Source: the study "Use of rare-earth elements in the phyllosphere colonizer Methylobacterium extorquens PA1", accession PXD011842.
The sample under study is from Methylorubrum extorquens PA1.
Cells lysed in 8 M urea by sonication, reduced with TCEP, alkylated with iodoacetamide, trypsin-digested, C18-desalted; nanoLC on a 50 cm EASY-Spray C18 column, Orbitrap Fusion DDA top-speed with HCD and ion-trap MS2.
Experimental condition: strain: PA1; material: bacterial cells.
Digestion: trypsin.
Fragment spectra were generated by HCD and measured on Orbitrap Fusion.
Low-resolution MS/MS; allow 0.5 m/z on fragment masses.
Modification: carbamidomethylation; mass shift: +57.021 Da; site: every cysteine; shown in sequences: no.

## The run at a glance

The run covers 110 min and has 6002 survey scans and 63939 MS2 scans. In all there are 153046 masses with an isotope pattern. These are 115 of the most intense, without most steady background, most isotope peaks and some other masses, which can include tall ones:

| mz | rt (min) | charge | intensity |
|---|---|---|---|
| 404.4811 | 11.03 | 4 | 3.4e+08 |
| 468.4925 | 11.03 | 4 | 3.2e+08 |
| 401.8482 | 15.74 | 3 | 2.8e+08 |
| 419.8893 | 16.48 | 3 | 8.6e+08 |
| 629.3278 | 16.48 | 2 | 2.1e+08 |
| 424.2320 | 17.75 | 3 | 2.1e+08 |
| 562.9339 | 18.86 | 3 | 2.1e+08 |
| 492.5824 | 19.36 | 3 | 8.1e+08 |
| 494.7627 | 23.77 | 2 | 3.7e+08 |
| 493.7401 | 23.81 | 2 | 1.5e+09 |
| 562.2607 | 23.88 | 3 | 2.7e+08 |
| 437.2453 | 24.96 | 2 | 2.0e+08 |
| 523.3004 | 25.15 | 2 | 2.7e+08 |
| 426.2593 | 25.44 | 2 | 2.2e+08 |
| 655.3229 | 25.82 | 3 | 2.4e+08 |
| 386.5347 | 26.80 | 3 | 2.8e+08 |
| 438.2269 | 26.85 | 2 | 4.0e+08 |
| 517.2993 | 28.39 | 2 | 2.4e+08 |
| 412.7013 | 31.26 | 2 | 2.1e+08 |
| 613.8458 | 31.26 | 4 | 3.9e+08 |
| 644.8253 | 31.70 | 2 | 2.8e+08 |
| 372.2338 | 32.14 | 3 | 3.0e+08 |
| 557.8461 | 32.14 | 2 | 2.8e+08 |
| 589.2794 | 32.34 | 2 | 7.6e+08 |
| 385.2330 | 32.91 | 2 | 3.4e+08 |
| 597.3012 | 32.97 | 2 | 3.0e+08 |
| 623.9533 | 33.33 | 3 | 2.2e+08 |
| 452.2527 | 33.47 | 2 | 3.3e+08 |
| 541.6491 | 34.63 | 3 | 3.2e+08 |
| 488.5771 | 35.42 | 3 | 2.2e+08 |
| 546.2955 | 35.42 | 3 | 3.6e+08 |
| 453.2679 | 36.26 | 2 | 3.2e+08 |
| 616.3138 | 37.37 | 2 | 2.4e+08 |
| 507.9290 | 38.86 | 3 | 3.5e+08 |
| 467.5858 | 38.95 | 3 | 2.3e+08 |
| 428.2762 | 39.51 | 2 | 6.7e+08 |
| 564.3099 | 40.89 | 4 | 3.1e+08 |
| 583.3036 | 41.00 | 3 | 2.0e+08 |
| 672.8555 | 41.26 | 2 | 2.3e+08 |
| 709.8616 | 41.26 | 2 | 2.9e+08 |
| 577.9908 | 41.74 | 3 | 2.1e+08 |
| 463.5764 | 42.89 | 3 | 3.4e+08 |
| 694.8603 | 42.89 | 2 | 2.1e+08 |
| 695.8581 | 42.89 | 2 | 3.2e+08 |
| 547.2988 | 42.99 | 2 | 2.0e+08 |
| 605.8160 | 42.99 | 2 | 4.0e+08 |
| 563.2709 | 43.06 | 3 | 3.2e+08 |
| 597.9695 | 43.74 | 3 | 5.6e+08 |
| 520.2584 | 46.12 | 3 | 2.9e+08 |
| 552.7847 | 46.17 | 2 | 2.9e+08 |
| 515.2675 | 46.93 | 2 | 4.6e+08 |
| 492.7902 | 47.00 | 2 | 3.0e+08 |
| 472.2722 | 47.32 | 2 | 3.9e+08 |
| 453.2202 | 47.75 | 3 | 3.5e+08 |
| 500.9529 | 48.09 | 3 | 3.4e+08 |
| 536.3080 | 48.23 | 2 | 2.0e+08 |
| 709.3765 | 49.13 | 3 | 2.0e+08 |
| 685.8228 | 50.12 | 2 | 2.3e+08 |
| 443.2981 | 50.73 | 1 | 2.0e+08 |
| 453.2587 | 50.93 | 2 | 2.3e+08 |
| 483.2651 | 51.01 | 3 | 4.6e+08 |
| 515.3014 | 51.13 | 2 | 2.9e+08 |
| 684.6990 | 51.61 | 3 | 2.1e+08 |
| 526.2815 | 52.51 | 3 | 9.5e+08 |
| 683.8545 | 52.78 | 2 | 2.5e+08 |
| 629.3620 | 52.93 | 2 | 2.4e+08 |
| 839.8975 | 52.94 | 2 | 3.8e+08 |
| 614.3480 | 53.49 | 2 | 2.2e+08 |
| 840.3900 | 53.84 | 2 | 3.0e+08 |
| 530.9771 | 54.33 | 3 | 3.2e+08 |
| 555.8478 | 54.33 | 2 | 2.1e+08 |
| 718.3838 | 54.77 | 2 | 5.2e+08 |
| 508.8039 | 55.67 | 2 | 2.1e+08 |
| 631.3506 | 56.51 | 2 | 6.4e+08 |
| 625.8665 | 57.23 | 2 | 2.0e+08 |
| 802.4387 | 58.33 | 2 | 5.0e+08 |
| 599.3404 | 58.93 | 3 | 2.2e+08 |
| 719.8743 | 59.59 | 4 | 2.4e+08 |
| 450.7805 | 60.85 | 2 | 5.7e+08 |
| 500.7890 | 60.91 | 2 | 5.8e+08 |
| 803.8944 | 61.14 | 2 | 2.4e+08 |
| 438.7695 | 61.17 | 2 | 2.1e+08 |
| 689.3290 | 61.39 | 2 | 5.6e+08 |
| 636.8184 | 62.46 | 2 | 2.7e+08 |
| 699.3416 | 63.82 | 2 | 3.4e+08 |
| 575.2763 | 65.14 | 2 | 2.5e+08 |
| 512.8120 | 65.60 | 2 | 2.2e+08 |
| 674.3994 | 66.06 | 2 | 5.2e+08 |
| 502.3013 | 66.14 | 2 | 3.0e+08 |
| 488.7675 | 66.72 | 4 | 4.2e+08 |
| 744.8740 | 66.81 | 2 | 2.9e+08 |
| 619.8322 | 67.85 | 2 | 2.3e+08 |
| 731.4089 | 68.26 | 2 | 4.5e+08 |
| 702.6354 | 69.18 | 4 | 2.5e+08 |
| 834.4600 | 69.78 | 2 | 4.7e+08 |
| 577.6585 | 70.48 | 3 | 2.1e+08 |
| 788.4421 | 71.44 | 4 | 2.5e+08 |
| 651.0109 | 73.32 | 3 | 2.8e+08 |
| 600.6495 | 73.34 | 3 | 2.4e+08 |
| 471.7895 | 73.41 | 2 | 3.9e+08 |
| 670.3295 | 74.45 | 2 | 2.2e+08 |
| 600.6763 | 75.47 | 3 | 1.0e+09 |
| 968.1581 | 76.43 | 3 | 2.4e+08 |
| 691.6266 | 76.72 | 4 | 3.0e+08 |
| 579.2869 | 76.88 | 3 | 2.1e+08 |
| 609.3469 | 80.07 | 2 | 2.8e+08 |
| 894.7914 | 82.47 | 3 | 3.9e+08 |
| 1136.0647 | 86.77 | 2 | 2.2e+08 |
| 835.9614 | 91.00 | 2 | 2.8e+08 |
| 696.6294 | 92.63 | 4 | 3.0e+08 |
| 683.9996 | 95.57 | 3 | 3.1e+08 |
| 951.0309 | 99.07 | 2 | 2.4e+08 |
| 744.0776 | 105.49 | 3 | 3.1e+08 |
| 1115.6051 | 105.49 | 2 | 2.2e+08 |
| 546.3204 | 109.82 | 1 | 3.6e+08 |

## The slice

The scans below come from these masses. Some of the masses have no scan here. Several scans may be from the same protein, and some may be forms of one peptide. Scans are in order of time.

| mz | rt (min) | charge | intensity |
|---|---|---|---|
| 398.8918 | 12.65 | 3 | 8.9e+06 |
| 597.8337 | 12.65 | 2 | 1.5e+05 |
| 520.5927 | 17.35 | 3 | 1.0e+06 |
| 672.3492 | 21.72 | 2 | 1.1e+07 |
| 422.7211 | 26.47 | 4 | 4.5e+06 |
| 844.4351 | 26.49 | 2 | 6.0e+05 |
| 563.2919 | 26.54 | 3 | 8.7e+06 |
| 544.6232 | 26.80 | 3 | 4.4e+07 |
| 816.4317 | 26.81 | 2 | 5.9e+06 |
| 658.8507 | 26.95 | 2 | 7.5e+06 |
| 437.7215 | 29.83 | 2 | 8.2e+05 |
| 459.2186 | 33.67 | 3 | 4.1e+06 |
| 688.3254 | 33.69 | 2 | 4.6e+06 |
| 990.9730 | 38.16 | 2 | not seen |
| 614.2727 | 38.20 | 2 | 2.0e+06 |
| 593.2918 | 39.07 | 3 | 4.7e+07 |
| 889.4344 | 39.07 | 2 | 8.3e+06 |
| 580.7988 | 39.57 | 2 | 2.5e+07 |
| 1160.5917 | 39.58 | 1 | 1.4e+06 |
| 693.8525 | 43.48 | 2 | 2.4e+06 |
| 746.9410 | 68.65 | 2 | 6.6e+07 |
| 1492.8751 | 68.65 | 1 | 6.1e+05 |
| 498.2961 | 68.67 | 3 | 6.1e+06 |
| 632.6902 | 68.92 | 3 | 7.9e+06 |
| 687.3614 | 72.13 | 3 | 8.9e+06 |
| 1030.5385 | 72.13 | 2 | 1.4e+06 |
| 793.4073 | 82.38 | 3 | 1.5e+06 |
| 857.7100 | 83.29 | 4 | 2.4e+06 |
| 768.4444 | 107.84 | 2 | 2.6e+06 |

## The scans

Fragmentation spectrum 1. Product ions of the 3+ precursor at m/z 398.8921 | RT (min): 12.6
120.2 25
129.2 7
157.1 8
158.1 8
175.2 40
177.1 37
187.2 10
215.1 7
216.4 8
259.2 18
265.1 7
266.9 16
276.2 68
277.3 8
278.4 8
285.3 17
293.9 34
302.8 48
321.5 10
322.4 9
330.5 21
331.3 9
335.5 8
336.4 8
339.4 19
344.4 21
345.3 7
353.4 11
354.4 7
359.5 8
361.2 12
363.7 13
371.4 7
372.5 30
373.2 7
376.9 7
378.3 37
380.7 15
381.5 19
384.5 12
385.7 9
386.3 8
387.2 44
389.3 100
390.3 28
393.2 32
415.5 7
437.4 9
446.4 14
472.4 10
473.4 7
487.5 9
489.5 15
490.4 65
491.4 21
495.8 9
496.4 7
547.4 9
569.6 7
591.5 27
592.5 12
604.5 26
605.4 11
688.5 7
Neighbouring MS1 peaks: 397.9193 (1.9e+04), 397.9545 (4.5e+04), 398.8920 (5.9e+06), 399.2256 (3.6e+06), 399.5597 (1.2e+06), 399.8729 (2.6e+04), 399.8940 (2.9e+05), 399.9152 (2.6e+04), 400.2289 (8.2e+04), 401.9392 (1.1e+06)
Ion assignments:
m/z 175.2: y1 +R
m/z 276.2: y2 +T
m/z 389.3: y3 +L
m/z 490.4: y4 +T
m/z 591.5: y5 +T
m/z 495.8: y8 2+ +RKD
m/z 569.6: y9 2+ +F
m/z 361.2: b3 +GFR
m/z 489.5: b4 +K
m/z 604.5: b5 +D
m/z 302.8: b5 2+
m/z 353.4: b6 2+ +T
m/z 157.1: y1-H2O
m/z 259.2: y2-NH3
m/z 371.4: y3-H2O
m/z 187.2: b2-H2O
m/z 293.9: b5-H2O 2+
m/z 177.1: a2
m/z 472.4: y4-H2O or b4-NH3
m/z 393.2: precursor-H2O 3+
m/z 120.2: immonium F
m/z 390.3: y3 isotope
m/z 491.4: y4 isotope
m/z 592.5: y5 isotope
m/z 605.4: b5 isotope
Putative IDs: {"GFRKDTTLTR": "99%"}

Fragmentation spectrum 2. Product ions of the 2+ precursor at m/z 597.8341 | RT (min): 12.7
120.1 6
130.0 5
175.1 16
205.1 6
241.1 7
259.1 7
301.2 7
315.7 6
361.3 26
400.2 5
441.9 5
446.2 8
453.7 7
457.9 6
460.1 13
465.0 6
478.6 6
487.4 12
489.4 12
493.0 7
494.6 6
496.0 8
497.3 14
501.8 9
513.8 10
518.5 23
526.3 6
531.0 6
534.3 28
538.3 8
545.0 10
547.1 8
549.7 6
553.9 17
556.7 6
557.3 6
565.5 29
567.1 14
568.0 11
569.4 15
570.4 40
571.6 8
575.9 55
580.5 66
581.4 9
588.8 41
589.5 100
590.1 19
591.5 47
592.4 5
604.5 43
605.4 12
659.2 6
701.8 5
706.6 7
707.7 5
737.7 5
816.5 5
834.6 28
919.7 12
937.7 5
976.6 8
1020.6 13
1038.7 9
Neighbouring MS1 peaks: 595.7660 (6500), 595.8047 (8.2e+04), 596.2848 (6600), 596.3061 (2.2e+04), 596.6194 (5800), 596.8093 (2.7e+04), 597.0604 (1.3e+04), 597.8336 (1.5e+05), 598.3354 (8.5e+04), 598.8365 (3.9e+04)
Same neutral mass as scan 1, in a different charge state and at about the same time. Shared peaks include that scan's b3, b4, b5, y1, y5, y8 2+ and y9 2+.
Ion assignments:
m/z 175.1: y1 +R
m/z 591.5: y5
m/z 706.6: y6 +D
m/z 834.6: y7 +K
m/z 496.0: y8 2+ +R
m/z 569.4: y9 2+ +F
m/z 205.1: b2 +GF
m/z 361.3: b3 +R
m/z 489.4: b4 +K
m/z 604.5: b5 +D
m/z 919.7: b8 +TTL
m/z 1020.6: b9 +T
m/z 816.5: y7-H2O
m/z 588.8: precursor-H2O 2+
m/z 120.1: immonium F
m/z 592.4: y5 isotope
m/z 605.4: b5 isotope
Putative IDs: {"GFRKDTTLTR": "99%"}

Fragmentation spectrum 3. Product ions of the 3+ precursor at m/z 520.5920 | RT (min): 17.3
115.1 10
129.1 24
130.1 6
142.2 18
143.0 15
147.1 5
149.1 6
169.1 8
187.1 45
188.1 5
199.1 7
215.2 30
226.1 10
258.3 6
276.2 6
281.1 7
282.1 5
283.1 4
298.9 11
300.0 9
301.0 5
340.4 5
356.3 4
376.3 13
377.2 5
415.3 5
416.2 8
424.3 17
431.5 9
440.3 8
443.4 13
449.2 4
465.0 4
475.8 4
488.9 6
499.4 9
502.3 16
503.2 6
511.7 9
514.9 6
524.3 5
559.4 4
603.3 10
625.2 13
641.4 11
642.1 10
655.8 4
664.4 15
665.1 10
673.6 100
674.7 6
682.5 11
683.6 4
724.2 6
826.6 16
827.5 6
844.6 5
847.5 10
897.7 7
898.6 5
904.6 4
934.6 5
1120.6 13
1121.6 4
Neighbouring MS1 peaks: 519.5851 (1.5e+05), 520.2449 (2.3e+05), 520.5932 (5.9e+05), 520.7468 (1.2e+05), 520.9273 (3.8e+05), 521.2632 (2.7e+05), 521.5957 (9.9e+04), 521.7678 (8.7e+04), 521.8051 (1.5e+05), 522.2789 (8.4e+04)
Ion assignments:
m/z 147.1: y1 +K
m/z 276.2: y2 +E
m/z 502.3: y4 +PE
m/z 603.3: y5 +T
m/z 847.5: y7 +PM(+15.99)
m/z 424.3: y7 2+
m/z 1120.6: y10 +GES
m/z 625.2: y11 2+ +K
m/z 673.6: y12 2+ +P
m/z 215.2: b2 +IT
m/z 440.3: b4 +PK
m/z 129.1: y1-H2O
m/z 258.3: y2-H2O
m/z 415.3: y7-H2O 2+
m/z 664.4: y12-H2O 2+
m/z 187.1: a2
m/z 503.2: y4 isotope
m/z 1121.6: y10 isotope
Putative IDs: {"ITPKGESPM(+15.99)TPEEK": "99%"}

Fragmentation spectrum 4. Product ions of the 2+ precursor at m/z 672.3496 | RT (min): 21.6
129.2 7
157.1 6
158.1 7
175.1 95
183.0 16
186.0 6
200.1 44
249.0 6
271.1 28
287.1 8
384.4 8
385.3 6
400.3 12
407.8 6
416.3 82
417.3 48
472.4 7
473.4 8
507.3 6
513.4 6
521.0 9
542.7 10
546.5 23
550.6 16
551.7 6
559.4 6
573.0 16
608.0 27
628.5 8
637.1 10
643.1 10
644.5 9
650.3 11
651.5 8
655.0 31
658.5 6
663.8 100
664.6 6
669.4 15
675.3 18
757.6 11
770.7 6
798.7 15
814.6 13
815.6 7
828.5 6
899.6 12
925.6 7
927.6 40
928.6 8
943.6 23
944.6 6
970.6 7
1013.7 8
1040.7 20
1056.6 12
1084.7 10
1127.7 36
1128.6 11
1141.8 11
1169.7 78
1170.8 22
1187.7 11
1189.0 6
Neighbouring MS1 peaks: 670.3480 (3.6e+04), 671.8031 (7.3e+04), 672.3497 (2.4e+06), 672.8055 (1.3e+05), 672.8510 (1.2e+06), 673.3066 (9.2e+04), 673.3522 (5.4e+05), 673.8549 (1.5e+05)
Ion assignments:
m/z 175.1: y1 +R
m/z 546.5: y4 +EIE
m/z 675.3: y5 +E
m/z 416.3: y6 2+ +R
m/z 573.0: y9 2+ +AIE
m/z 637.1: y10 2+ +Q
m/z 200.1: b2 +AQ
m/z 271.1: b3 +A
m/z 384.4: b4 +I
m/z 513.4: b5 +E
m/z 669.4: b6 +R
m/z 798.7: b7 +E
m/z 927.6: b8 +E
m/z 1040.7: b9 +I
m/z 521.0: b9 2+
m/z 1169.7: b10 +E
m/z 157.1: y1-H2O
m/z 158.1: y1-NH3
m/z 287.1: y2-NH3
m/z 400.3: y3-NH3
m/z 658.5: y5-NH3
m/z 814.6: y6-NH3
m/z 943.6: y7-NH3
m/z 1056.6: y8-NH3
m/z 1127.7: y9-NH3
m/z 183.0: b2-NH3
m/z 663.8: precursor-H2O 2+
m/z 815.6: y6-NH3 isotope
m/z 928.6: b8 isotope
m/z 944.6: y7-NH3 isotope
m/z 1128.6: y9-NH3 isotope
m/z 1170.8: b10 isotope
Putative IDs: {"AQAIEREEIER": "99%"}

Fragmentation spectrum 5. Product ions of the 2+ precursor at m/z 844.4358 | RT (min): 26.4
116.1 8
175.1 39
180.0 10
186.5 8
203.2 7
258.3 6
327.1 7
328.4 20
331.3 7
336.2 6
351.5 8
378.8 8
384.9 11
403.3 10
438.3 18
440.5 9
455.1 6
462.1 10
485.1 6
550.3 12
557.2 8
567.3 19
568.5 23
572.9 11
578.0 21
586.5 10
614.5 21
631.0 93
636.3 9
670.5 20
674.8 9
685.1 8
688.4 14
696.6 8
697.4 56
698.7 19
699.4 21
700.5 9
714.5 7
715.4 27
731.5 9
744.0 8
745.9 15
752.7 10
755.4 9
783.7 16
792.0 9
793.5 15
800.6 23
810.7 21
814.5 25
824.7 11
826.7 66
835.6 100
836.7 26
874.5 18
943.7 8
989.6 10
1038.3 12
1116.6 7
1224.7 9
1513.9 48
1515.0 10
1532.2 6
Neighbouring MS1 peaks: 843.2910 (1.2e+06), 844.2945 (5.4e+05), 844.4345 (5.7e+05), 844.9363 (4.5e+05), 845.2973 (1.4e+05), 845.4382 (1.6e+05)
Ion assignments:
m/z 175.1: y1 +R
m/z 403.3: y3 +LD
m/z 874.5: y7
m/z 989.6: y8 +D
m/z 631.0: y10 2+ +RD
m/z 688.4: y11 2+ +D
m/z 752.7: y12 2+ +K
m/z 699.4: b6
m/z 814.5: b7 +D
m/z 1513.9: b13
m/z 567.3: b5-NH3
m/z 835.6: precursor-H2O 2+
m/z 700.5: b6 isotope
m/z 1515.0: b13 isotope
Putative IDs: {"LAKDRDDEQTILDR": "99%"}

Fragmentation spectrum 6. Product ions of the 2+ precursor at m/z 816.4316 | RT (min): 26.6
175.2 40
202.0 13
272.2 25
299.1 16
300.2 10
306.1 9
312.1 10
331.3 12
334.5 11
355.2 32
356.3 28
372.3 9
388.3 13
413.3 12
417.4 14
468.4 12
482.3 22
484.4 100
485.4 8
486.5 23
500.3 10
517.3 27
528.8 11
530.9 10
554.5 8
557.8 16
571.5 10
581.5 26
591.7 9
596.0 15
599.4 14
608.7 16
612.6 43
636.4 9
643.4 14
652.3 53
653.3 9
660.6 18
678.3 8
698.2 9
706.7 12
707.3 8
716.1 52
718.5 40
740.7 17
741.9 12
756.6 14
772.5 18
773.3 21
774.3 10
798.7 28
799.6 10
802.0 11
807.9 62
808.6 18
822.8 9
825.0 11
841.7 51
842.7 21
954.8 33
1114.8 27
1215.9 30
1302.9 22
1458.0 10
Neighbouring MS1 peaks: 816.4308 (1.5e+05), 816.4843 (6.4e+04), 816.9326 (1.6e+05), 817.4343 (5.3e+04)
Ion assignments:
m/z 175.2: y1 +R
m/z 484.4: y4 +PLV
m/z 612.6: y5 +K
m/z 740.7: y6 +Q
m/z 841.7: y7 +T
m/z 954.8: y8 +I
m/z 1114.8: y9 +C
m/z 1215.9: y10 +T
m/z 608.7: y10 2+
m/z 1302.9: y11 +S
m/z 652.3: y11 2+
m/z 716.1: y12 2+ +Q
m/z 773.3: y13 2+ +N
m/z 417.4: b4
m/z 678.3: b6 +TC
m/z 1458.0: b13
m/z 500.3: b5-H2O
m/z 807.9: precursor-H2O 2+
m/z 485.4: y4 isotope
m/z 842.7: y7 isotope
Putative IDs: {"SNQSTCITQKPLVR": "99%"}

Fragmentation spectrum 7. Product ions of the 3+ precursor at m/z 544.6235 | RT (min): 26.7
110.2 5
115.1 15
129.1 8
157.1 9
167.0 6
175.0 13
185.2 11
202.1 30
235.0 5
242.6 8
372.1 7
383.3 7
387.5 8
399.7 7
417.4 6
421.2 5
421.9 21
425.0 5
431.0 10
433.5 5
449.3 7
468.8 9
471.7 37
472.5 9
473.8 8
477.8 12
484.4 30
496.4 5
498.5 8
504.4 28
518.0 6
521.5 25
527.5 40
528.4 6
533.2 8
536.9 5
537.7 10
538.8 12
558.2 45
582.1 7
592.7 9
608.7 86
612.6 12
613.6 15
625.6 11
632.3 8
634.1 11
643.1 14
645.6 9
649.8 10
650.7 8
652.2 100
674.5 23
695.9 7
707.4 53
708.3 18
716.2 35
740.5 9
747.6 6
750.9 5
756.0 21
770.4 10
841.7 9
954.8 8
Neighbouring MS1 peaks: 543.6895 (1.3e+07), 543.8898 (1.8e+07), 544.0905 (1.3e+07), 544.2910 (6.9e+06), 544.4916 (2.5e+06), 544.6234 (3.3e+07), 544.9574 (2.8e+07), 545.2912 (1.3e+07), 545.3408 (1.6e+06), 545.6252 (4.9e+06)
Same neutral mass as scan 6, in a different charge state and at about the same time. Recurring here: scan 6's y4, y5, y6, y7, y8, y10 2+, y11 2+ and y12 2+.
Ion assignments:
m/z 175.0: y1 +R
m/z 484.4: y4 +PLV
m/z 612.6: y5 +K
m/z 740.5: y6 +Q
m/z 841.7: y7 +T
m/z 421.2: y7 2+
m/z 954.8: y8 +I
m/z 558.2: y9 2+ +C
m/z 608.7: y10 2+ +T
m/z 652.2: y11 2+ +S
m/z 716.2: y12 2+ +Q
m/z 202.1: b2 +SN
m/z 157.1: y1-H2O
m/z 387.5: y3 or b7-H2O 2+
m/z 477.8: y8 2+ or y12 3+
m/z 538.8: precursor-H2O 3+
Putative IDs: {"SNQSTCITQKPLVR": "99%"}

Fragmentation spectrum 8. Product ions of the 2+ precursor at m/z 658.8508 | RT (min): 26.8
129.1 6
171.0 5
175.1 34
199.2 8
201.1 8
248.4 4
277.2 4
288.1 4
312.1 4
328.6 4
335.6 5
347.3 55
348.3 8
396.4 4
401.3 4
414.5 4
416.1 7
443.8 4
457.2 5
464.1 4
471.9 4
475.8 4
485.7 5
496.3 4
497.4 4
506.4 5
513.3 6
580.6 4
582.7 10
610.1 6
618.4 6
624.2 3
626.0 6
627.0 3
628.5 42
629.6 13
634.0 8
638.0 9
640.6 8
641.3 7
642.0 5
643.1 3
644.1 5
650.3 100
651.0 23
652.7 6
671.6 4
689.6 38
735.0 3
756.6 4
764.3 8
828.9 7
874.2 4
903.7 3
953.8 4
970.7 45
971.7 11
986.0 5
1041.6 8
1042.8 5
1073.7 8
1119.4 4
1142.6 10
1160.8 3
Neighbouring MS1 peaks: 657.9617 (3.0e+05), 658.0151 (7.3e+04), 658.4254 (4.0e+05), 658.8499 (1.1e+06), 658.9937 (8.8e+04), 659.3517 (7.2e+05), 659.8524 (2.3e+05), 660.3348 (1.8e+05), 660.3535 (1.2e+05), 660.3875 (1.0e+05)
Ion assignments:
m/z 175.1: y1 +R
m/z 347.3: y3 +AT
m/z 689.6: y6 +QVD
m/z 1073.7: y10
m/z 1160.8: y11 +S
m/z 414.5: b4
m/z 513.3: b5 +V
m/z 628.5: b6 +D
m/z 756.6: b7 +Q
m/z 970.7: b9 +VD
m/z 1041.6: b10 +A
m/z 1142.6: b11 +T
m/z 396.4: b4-H2O
m/z 496.3: b5-NH3
m/z 129.1: a1
m/z 650.3: precursor-H2O 2+
m/z 629.6: b6 isotope
m/z 971.7: b9 isotope
m/z 1042.8: b10 isotope
Putative IDs: {"RSGIVDQVDATR": "99%"}

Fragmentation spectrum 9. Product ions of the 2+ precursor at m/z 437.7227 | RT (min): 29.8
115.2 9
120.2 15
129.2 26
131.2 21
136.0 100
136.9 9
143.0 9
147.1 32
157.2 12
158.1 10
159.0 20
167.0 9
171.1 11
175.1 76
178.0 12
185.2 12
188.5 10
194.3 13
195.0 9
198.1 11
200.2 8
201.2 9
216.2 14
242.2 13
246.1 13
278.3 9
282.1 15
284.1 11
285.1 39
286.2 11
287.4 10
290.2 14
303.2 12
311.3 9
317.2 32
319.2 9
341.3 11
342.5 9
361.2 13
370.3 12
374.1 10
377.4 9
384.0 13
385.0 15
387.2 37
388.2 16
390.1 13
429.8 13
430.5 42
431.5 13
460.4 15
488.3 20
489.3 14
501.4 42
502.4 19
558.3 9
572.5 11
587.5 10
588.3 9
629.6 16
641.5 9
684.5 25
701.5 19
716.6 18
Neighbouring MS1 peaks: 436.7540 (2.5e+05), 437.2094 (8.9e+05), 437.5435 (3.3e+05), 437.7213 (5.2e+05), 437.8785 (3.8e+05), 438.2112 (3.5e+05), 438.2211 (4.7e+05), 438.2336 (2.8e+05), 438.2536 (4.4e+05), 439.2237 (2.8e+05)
Ion assignments:
m/z 175.1: y1 +R
m/z 317.2: y3 +AA
m/z 430.5: y4 +I
m/z 501.4: y5 +A
m/z 572.5: y6 +A
m/z 629.6: y7 +G
m/z 716.6: y8 +S
m/z 159.0: b1 +(+43.01)-D
m/z 303.2: b3 +SG
m/z 558.3: b6 +AAI
m/z 157.2: y1-H2O
m/z 285.1: b3-H2O
m/z 131.2: a1
m/z 246.1: b2 or y2
m/z 431.5: y4 isotope
m/z 502.4: y5 isotope
Putative IDs: {"(+43.01)-DSGAAIAAR": "90%"}

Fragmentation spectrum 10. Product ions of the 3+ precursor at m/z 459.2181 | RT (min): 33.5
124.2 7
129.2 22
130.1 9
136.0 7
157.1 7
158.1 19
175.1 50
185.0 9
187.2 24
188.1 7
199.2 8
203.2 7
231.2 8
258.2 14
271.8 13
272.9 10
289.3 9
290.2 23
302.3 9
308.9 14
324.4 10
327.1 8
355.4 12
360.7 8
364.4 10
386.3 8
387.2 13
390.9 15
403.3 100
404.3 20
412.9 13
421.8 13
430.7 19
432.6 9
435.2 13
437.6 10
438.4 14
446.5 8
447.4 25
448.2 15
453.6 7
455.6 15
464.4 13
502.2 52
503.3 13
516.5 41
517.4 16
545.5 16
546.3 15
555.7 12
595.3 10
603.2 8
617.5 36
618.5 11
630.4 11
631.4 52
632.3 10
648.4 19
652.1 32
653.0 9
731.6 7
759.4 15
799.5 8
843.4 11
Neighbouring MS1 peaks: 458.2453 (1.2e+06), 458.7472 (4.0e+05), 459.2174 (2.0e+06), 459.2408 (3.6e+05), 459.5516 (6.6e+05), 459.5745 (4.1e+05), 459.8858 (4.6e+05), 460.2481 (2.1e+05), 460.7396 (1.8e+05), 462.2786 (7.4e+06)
Compared with scan 5, the neutral mass is about 312.22 Da lighter. Recurring here: scan 5's y1 and y3. Shifted by that mass: that scan's b6 to 387.2 (b3 here), b7 to 502.2 (b4 here).
Ion assignments:
m/z 175.1: y1 +R
m/z 290.2: y2 +D
m/z 403.3: y3 +L
m/z 516.5: y4 +I
m/z 617.5: y5 +T
m/z 387.2: b3 +DRD
m/z 502.2: b4 +D
m/z 759.4: b6 +EQ
m/z 430.7: b7 2+ +T
m/z 157.1: y1-H2O
m/z 386.3: y3-NH3
m/z 453.6: precursor-H2O 3+
m/z 404.3: y3 isotope
m/z 503.3: b4 isotope
m/z 517.4: y4 isotope
m/z 618.5: y5 isotope
Putative IDs: {"DRDDEQTILDR": "99%"}

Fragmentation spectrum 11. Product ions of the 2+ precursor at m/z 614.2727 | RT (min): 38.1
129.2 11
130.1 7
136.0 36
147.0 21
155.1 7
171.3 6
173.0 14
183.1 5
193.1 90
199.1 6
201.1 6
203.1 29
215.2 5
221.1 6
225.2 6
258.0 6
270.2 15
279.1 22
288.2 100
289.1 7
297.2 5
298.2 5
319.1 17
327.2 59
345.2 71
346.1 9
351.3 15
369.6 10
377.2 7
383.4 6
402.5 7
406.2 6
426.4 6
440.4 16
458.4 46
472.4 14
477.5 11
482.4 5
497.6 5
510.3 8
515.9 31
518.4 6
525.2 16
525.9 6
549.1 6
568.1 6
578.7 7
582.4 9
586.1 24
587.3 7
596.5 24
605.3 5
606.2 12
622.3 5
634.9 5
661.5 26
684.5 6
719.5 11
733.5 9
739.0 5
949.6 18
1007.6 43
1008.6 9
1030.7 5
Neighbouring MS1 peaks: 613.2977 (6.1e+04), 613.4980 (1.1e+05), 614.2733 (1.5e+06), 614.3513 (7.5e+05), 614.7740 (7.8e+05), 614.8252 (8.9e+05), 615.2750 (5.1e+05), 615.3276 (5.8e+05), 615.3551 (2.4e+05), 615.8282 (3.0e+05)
Ion assignments:
m/z 147.0: y1 +K
m/z 406.2: y3 +MQ
m/z 477.5: y4 +A
m/z 606.2: y5 +E
m/z 719.5: y6 +I
m/z 949.6: y8 +TE
m/z 279.1: b2 +MM(+15.99)
m/z 622.3: b5 +TEI
m/z 129.2: y1-H2O
m/z 351.3: y6-H2O 2+
Putative IDs: {"MM(+15.99)TEIEAMQK": "70%", "M(+15.99)MTEIEAMQK": "20%"}
The fragments leave the site open.

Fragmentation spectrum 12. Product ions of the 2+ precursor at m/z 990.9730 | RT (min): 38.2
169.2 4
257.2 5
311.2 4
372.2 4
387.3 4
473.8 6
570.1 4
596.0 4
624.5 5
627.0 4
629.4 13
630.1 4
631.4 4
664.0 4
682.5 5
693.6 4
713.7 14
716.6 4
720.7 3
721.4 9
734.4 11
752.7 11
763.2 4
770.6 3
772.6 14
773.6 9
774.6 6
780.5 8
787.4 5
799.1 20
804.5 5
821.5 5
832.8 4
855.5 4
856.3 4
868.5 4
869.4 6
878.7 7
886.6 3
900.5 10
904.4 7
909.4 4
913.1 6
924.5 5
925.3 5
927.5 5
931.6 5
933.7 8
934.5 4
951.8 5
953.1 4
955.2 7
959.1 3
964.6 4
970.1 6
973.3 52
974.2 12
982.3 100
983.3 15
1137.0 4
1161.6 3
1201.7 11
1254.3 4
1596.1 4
Ion assignments:
m/z 624.5: y5
m/z 780.5: y6 +R
m/z 855.5: y14 2+
m/z 933.7: y15 2+ +R
m/z 387.3: b3 +DRD
m/z 631.4: b5 +DE
m/z 973.3: b8 +QTI
m/z 1201.7: b10 +LD
m/z 982.3: precursor-H2O 2+
m/z 974.2: b8 isotope
Putative IDs: {"DRDDEQTILDRNTYAR": "99%"}

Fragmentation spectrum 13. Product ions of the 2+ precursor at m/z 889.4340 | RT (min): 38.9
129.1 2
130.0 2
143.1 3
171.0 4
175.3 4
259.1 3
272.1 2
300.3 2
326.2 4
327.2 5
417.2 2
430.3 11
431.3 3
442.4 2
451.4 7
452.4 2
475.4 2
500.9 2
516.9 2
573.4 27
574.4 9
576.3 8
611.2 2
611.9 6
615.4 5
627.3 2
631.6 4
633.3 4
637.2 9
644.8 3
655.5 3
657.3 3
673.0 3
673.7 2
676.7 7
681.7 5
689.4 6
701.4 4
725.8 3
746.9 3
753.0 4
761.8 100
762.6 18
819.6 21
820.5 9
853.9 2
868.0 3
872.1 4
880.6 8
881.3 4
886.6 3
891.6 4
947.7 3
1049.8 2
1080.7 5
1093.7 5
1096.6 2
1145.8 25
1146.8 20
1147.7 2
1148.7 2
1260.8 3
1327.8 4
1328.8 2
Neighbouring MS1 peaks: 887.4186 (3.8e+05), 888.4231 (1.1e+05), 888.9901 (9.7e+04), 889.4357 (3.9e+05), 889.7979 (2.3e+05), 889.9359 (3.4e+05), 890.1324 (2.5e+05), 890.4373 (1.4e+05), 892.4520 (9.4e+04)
Ion assignments:
m/z 175.3: y1 +R
m/z 451.4: y3 +IY
m/z 819.6: y7
m/z 947.7: y8 +K
m/z 1145.8: y10 +PT
m/z 573.4: y10 2+
m/z 1260.8: y11 +D
m/z 417.2: b4
m/z 633.3: b6 +TD
m/z 1327.8: b13
m/z 615.4: b6-H2O
m/z 1096.6: b11-NH3
m/z 880.6: precursor-H2O 2+
m/z 452.4: y3 isotope
m/z 820.5: y7 isotope
m/z 1146.8: y10 isotope
m/z 1328.8: b13 isotope
Putative IDs: {"ASEETDPTKPGVDIYR": "99%"}

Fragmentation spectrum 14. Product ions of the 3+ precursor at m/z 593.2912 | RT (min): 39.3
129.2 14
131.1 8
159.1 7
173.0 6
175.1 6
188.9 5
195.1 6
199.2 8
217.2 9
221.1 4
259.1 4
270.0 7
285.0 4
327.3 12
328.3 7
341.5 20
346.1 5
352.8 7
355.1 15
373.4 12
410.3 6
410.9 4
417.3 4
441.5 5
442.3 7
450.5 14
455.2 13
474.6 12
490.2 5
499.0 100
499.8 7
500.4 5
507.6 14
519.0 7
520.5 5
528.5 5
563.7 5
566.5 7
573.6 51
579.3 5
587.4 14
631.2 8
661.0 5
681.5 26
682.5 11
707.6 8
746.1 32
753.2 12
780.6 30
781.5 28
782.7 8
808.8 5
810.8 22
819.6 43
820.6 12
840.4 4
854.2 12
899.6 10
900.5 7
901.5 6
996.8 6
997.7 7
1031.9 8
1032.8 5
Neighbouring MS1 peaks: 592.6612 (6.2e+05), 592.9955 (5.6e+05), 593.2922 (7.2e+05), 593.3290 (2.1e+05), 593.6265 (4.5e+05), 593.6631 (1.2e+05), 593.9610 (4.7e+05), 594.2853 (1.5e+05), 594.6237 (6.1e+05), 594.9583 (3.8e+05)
Same neutral mass as scan 13, in a different charge state and at about the same time. The peaks in common include that scan's b4, y1, y7 and y10 2+.
Ion assignments:
m/z 175.1: y1 +R
m/z 819.6: y7
m/z 410.3: y7 2+
m/z 474.6: y8 2+ +K
m/z 573.6: y10 2+ +PT
m/z 681.5: y12 2+ +TD
m/z 746.1: y13 2+ +E
m/z 810.8: y14 2+ +E
m/z 854.2: y15 2+ +S
m/z 159.1: b2 +AS
m/z 417.3: b4 +EE
m/z 270.0: b3-H2O
m/z 131.1: a2
m/z 587.4: precursor-H2O 3+
m/z 820.6: y7 isotope
Putative IDs: {"ASEETDPTKPGVDIYR": "99%"}

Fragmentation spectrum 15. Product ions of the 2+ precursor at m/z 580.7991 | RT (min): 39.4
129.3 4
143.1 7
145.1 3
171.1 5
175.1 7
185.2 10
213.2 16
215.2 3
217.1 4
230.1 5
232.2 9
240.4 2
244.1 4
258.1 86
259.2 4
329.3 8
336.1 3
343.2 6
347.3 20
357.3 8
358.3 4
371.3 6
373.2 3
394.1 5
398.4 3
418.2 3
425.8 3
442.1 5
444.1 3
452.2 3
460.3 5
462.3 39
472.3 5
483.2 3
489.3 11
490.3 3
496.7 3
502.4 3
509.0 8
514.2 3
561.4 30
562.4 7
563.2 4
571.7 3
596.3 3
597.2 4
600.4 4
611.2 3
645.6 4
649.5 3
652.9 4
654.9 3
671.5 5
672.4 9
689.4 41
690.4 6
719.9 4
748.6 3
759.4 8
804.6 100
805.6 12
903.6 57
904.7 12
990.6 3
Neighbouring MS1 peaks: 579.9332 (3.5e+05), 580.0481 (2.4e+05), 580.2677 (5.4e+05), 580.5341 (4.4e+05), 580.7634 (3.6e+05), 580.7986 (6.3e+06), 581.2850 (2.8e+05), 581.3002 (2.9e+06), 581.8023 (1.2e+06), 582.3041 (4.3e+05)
Relative to scan 8, this peptide measures about 156.10 Da lighter. Shared peaks include scan 8's y1, y3 and y6. Shifted by that mass: scan 8's b4 to 258.1 (b3 here), b5 to 357.3 (b4 here), b6 to 472.3 (b5 here), b7 to 600.4 (b6 here).
Ion assignments:
m/z 175.1: y1 +R
m/z 347.3: y3 +AT
m/z 462.3: y4 +D
m/z 561.4: y5 +V
m/z 689.4: y6 +Q
m/z 804.6: y7 +D
m/z 903.6: y8 +V
m/z 509.0: y9 2+ +I
m/z 145.1: b2 +SG
m/z 258.1: b3 +I
m/z 357.3: b4 +V
m/z 472.3: b5 +D
m/z 600.4: b6 +Q
m/z 672.4: y6-NH3
m/z 230.1: a3
m/z 329.3: a4 or y3-H2O
m/z 562.4: y5 isotope
m/z 690.4: y6 isotope
m/z 805.6: y7 isotope
m/z 904.7: y8 isotope
Putative IDs: {"SGIVDQVDATR": "99%"}

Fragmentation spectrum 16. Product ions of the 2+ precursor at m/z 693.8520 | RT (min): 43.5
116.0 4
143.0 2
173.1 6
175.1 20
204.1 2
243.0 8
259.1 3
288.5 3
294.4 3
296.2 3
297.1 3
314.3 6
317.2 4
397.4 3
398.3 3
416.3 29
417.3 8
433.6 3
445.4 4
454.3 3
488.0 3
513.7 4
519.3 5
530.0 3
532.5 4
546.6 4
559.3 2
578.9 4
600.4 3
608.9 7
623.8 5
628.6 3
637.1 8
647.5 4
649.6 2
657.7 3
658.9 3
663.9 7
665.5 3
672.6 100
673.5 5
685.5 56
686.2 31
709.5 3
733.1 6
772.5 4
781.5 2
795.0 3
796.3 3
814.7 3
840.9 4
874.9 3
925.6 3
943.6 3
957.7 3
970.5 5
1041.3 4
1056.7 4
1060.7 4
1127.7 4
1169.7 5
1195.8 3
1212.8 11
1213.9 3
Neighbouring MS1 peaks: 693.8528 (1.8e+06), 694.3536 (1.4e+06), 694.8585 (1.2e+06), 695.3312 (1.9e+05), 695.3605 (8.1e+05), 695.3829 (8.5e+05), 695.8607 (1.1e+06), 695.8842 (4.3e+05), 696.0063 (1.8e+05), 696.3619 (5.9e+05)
Compared with scan 4, the neutral mass is about 43.00 Da heavier. The peaks in common include that scan's y1, y6 2+ and y10 2+. Shifted by that mass: that scan's b2 to 243.0, b3 to 314.3, b8 to 970.5, b10 to 1212.8.
Ion assignments:
m/z 175.1: y1 +R
m/z 416.3: y6 2+
m/z 637.1: y10 2+
m/z 243.0: b2 +(+43.01)-AQ
m/z 314.3: b3 +A
m/z 970.5: b8
m/z 1212.8: b10 +IE
m/z 296.2: b3-H2O
m/z 1213.9: b10 isotope
Putative IDs: {"(+43.01)-AQAIEREEIER": "85%"}

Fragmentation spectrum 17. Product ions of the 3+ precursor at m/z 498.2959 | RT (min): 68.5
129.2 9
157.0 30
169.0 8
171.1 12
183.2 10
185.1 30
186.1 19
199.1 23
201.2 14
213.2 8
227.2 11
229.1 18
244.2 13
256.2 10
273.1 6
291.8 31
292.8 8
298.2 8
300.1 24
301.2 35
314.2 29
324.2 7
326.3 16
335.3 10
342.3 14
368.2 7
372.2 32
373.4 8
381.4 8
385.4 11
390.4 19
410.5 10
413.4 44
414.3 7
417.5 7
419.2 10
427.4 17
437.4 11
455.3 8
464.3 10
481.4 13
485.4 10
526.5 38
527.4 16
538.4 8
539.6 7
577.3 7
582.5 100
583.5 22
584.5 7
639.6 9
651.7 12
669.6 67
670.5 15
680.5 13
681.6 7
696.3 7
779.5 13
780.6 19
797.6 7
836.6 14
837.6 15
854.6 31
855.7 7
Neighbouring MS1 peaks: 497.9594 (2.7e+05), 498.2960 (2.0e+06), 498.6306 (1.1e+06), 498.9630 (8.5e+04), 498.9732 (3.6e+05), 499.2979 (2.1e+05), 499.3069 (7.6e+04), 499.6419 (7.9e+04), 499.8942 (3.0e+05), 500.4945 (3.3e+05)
Ion assignments:
m/z 244.2: y2 +PK
m/z 301.2: y3 +G
m/z 372.2: y4 +A
m/z 485.4: y5 +I
m/z 582.5: y6 +P
m/z 291.8: y6 2+
m/z 669.6: y7 +S
m/z 335.3: y7 2+
m/z 797.6: y8 +Q
m/z 854.6: y9 +G
m/z 314.2: b3 +LAE
m/z 413.4: b4 +V
m/z 526.5: b5 +L
m/z 639.6: b6 +I
m/z 227.2: y2-NH3
m/z 836.6: y9-H2O
m/z 837.6: y9-NH3
m/z 373.4: y4 isotope
m/z 414.3: b4 isotope
m/z 527.4: b5 isotope
m/z 583.5: y6 isotope
m/z 670.5: y7 isotope
m/z 855.7: y9 isotope
Putative IDs: {"LAEVLIGQSPIAGPK": "99%"}

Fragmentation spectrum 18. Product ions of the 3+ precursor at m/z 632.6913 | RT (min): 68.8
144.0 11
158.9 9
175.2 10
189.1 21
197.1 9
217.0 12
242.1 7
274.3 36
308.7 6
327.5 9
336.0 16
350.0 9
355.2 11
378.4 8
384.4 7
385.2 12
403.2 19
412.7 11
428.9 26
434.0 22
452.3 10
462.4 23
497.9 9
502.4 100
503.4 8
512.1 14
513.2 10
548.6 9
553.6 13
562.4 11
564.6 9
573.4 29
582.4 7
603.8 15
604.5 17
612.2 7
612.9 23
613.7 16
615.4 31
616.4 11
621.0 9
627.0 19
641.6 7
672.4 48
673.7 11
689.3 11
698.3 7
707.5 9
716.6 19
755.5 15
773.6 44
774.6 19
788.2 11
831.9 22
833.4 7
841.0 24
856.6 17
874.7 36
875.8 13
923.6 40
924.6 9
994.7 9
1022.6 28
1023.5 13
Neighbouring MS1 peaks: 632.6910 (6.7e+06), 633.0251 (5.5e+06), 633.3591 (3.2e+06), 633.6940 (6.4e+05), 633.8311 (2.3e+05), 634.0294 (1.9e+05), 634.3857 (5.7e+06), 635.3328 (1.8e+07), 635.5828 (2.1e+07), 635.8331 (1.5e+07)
Ion assignments:
m/z 175.2: y1 +R
m/z 274.3: y2 +V
m/z 403.2: y3 +E
m/z 502.4: y4 +V
m/z 615.4: y5 +I
m/z 716.6: y6 +T
m/z 773.6: y7 +G
m/z 874.7: y8 +T
m/z 564.6: y11 2+ +PGV
m/z 612.9: y12 2+ +P
m/z 573.4: b5
m/z 672.4: b6 +V
m/z 434.0: b8 2+ +PP
m/z 923.6: b9 +G
m/z 462.4: b9 2+
m/z 1022.6: b10 +V
m/z 512.1: b10 2+
m/z 562.4: b11 2+ +T
m/z 641.6: b13 2+ +GT
m/z 698.3: b14 2+ +I
m/z 856.6: y8-H2O
m/z 553.6: b11-H2O 2+
m/z 385.2: b7 2+ or y3-H2O
m/z 627.0: precursor-H2O 3+
m/z 503.4: y4 isotope
m/z 616.4: y5 isotope
m/z 774.6: y7 isotope
m/z 875.8: y8 isotope
m/z 924.6: b9 isotope
m/z 1023.5: b10 isotope
Putative IDs: {"DTSLRVPPGVTGTIVEVR": "99%"}

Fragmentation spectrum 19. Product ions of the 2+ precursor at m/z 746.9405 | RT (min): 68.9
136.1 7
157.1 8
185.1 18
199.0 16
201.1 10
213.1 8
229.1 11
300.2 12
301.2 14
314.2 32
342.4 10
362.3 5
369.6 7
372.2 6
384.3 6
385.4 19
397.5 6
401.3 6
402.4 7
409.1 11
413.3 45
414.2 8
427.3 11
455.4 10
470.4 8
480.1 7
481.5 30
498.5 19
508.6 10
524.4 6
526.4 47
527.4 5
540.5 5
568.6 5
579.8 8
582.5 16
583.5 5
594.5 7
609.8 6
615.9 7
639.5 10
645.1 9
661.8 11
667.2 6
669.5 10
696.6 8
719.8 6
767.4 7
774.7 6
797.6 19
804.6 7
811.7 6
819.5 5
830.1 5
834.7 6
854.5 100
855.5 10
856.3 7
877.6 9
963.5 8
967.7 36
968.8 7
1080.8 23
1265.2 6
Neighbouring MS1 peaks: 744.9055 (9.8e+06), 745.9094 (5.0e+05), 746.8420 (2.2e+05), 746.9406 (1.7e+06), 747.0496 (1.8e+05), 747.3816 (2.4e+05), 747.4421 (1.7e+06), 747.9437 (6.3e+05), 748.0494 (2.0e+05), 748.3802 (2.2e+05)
The same neutral mass as scan 17, in a different charge state and at about the same time. Shared peaks include that scan's b5, b6, y3, y4, y6, y7, y8 and y9.
Ion assignments:
m/z 301.2: y3 +GPK
m/z 372.2: y4 +A
m/z 582.5: y6 +PI
m/z 669.5: y7 +S
m/z 797.6: y8 +Q
m/z 854.5: y9 +G
m/z 967.7: y10 +I
m/z 1080.8: y11 +L
m/z 185.1: b2 +LA
m/z 314.2: b3 +E
m/z 413.3: b4 +V
m/z 526.4: b5 +L
m/z 639.5: b6 +I
m/z 696.6: b7 +G
m/z 385.4: a4
m/z 498.5: a5
m/z 414.2: b4 isotope
m/z 527.4: b5 isotope
m/z 583.5: y6 isotope
m/z 855.5: y9 isotope
m/z 968.8: y10 isotope
Putative IDs: {"LAEVLIGQSPIAGPK": "99%"}

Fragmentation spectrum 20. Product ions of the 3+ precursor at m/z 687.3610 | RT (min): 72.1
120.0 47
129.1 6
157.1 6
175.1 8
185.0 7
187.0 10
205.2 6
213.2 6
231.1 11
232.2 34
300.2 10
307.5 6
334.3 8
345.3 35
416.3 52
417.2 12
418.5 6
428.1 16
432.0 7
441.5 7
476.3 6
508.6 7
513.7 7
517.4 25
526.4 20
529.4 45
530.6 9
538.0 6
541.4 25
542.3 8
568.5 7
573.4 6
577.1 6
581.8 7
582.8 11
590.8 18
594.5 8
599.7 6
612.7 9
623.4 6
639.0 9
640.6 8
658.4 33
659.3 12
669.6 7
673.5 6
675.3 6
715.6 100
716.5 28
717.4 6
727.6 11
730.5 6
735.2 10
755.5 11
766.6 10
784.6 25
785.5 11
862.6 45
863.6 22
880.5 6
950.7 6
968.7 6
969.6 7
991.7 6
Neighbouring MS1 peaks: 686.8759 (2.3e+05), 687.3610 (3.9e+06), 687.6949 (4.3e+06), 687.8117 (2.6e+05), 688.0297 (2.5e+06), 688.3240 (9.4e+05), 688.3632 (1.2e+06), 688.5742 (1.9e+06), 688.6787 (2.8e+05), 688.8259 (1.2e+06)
Ion assignments:
m/z 175.1: y1 +R
m/z 232.2: y2 +G
m/z 345.3: y3 +L
m/z 416.3: y4 +A
m/z 529.4: y5 +L
m/z 658.4: y6 +E
m/z 715.6: y7 +G
m/z 862.6: y8 +F
m/z 432.0: y8 2+
m/z 991.7: y9 +E
m/z 639.0: y12 2+ +PST
m/z 428.1: b4
m/z 541.4: b5 +I
m/z 612.7: b6 +A
m/z 727.6: b7 +D
m/z 784.6: b8 +G
m/z 441.5: b9 2+ +P
m/z 968.7: b10 +S
m/z 673.5: b13 2+ +TEF
m/z 766.6: b15 2+ +GE
m/z 157.1: y1-H2O
m/z 640.6: y6-H2O
m/z 594.5: b6-H2O
m/z 526.4: b11-H2O 2+
m/z 590.8: y11 2+ or b12-H2O 2+
m/z 120.0: immonium F
m/z 417.2: y4 isotope
m/z 530.6: y5 isotope
m/z 542.3: b5 isotope
m/z 659.3: y6 isotope
m/z 716.5: y7 isotope
m/z 785.5: b8 isotope
m/z 863.6: y8 isotope
Putative IDs: {"KGEIIADGPSTEFGELALGR": "99%"}

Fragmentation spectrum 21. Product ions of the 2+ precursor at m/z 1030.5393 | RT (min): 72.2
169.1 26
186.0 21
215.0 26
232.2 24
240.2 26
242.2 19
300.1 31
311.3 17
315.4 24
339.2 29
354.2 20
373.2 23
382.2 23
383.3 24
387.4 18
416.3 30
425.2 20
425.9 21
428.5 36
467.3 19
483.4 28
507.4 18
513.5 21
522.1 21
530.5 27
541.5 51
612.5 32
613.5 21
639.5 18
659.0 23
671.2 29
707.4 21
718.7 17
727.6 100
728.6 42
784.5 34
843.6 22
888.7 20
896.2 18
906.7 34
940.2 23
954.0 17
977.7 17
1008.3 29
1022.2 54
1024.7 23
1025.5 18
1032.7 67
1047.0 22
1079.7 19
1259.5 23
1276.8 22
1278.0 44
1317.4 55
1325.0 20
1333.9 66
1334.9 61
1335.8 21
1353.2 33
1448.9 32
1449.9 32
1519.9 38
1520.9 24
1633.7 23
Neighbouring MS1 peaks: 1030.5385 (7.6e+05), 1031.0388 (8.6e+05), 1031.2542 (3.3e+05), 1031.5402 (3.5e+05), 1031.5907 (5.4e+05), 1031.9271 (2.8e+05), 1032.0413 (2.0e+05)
Same neutral mass as scan 20, at another charge and at about the same time. Shared peaks include scan 20's b4, b5, b6, b7, b8, y2 and y4.
Ion assignments:
m/z 232.2: y2 +GR
m/z 416.3: y4 +AL
m/z 1276.8: y12
m/z 1333.9: y13 +G
m/z 1448.9: y14 +D
m/z 1519.9: y15 +A
m/z 186.0: b2 +KG
m/z 315.4: b3 +E
m/z 428.5: b4 +I
m/z 541.5: b5 +I
m/z 612.5: b6 +A
m/z 727.6: b7 +D
m/z 784.5: b8 +G
m/z 169.1: b2-NH3
m/z 513.5: a5
m/z 728.6: b7 isotope
m/z 1334.9: y13 isotope
m/z 1449.9: y14 isotope
m/z 1520.9: y15 isotope
Putative IDs: {"KGEIIADGPSTEFGELALGR": "90%"}

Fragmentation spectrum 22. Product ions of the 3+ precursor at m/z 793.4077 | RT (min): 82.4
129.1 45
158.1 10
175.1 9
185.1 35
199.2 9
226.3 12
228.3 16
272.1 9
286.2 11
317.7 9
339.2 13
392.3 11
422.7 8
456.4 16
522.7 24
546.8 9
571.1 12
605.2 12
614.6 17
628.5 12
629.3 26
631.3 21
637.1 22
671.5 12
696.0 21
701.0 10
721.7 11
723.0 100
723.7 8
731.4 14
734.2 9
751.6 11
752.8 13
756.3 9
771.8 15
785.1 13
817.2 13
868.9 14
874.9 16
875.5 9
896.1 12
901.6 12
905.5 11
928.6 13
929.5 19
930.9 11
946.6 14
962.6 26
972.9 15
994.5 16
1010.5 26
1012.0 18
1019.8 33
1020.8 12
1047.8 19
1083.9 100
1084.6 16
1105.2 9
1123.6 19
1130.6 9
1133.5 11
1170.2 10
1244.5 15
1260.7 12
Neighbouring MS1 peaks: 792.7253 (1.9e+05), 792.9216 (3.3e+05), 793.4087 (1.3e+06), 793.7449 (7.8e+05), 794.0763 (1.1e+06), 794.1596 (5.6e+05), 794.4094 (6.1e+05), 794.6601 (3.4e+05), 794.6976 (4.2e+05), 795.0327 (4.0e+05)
Ion assignments:
m/z 175.1: y1 +R
m/z 605.2: y5
m/z 1010.5: y8 +EEF
m/z 1123.6: y9 +I
m/z 1260.7: y10 +H
m/z 631.3: y10 2+
m/z 1019.8: y17 2+
m/z 1083.9: y18 2+ +K
m/z 723.0: y18 3+
m/z 1133.5: y19 2+ +V
m/z 456.4: b4
m/z 286.2: b5 2+ +D
m/z 628.5: b11 2+
m/z 158.1: y1-NH3
m/z 901.6: b8-NH3
m/z 185.1: a2
Putative IDs: {"IVKDDVFTSIHIEEFEVMAR": "99%"}

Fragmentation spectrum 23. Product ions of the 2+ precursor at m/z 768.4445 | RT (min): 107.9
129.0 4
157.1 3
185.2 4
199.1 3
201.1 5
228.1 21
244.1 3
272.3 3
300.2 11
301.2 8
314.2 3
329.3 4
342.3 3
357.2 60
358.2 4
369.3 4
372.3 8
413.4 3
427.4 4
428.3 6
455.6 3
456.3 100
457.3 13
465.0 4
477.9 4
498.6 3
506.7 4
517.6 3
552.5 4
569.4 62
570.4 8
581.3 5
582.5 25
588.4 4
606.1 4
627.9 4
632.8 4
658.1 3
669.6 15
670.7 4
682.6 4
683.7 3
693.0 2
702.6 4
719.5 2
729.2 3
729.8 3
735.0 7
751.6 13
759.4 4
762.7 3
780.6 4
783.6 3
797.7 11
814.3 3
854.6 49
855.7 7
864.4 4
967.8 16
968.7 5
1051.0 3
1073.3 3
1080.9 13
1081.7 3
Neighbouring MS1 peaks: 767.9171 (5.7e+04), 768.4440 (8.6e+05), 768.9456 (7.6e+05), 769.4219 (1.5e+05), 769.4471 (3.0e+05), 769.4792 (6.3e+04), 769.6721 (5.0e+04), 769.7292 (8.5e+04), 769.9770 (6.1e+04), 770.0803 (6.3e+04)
Relative to scan 19, the neutral mass is about 43.01 Da heavier. The peaks in common include scan 19's y4, y6, y7, y8, y9, y10 and y11. Moved by the same mass: that scan's b2 to 228.1, b3 to 357.2, b4 to 456.3, b5 to 569.4, b6 to 682.6.
Ion assignments:
m/z 372.3: y4
m/z 582.5: y6 +PI
m/z 669.6: y7 +S
m/z 797.7: y8 +Q
m/z 854.6: y9 +G
m/z 967.8: y10 +I
m/z 1080.9: y11 +L
m/z 157.1: b1 +(+43.01)-L
m/z 228.1: b2 +A
m/z 357.2: b3 +E
m/z 456.3: b4 +V
m/z 569.4: b5 +L
m/z 682.6: b6 +I
m/z 780.6: y8-NH3
m/z 329.3: a3
m/z 358.2: b3 isotope
m/z 457.3: b4 isotope
m/z 570.4: b5 isotope
m/z 670.7: y7 isotope
m/z 855.7: y9 isotope
m/z 968.7: y10 isotope
m/z 1081.7: y11 isotope
Putative IDs: {"(+43.01)-LAEVLIGQSPIAGPK": "90%"}

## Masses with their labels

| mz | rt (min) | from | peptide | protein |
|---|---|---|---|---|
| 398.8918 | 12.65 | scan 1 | GFRKDTTLTR | rpoB |
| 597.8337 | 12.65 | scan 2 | GFRKDTTLTR | rpoB |
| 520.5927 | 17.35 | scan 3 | ITPKGESPM(+15.99)TPEEK | rpoB |
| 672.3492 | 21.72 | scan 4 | AQAIEREEIER | rpoB |
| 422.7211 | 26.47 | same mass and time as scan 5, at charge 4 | LAKDRDDEQTILDR | rpoB |
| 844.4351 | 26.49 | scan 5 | LAKDRDDEQTILDR | rpoB |
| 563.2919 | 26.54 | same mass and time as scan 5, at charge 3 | LAKDRDDEQTILDR | rpoB |
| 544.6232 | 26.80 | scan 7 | SNQSTCITQKPLVR | rpoB |
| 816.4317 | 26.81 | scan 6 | SNQSTCITQKPLVR | rpoB |
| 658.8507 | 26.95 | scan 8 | RSGIVDQVDATR | rpoB |
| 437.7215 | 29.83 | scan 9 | (+43.01)-DSGAAIAAR | rpoB |
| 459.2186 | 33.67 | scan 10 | DRDDEQTILDR | rpoB |
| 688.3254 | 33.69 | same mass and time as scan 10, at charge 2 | DRDDEQTILDR | rpoB |
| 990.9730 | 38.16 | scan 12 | DRDDEQTILDRNTYAR | rpoB |
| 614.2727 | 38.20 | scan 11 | MM(+15.99)TEIEAMQK (site uncertain) | rpoB |
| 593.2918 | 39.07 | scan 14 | ASEETDPTKPGVDIYR | rpoB |
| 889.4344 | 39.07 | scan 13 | ASEETDPTKPGVDIYR | rpoB |
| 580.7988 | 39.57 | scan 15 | SGIVDQVDATR | rpoB |
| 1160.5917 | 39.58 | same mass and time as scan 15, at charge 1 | SGIVDQVDATR | rpoB |
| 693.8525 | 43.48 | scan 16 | (+43.01)-AQAIEREEIER | rpoB |
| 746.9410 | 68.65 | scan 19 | LAEVLIGQSPIAGPK | rpoB |
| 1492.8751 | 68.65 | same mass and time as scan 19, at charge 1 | LAEVLIGQSPIAGPK | rpoB |
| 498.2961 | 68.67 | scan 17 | LAEVLIGQSPIAGPK | rpoB |
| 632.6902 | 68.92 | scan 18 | DTSLRVPPGVTGTIVEVR | rpoB |
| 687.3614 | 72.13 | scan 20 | KGEIIADGPSTEFGELALGR | rpoB |
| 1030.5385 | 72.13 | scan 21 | KGEIIADGPSTEFGELALGR | rpoB |
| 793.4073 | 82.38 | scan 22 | IVKDDVFTSIHIEEFEVMAR | rpoB |
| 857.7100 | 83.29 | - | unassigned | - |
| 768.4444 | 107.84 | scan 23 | (+43.01)-LAEVLIGQSPIAGPK | rpoB |

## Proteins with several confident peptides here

- Scans 1, 2, 3, 4, 5, 6, 7, 8, 9, 10, 11, 12, 13, 14, 15, 16, 17, 18, 19, 20, 21, 22 and 23: 16 peptides of DNA-directed RNA polymerase subunit beta (rpoB, A9W8N8, Methylorubrum extorquens). These scans cover residues 719-739, 744-759, 766-779, 786-805, 829-848, 894-907, 922-939, 952-1006 and 1027-1036 of its 1376 residues.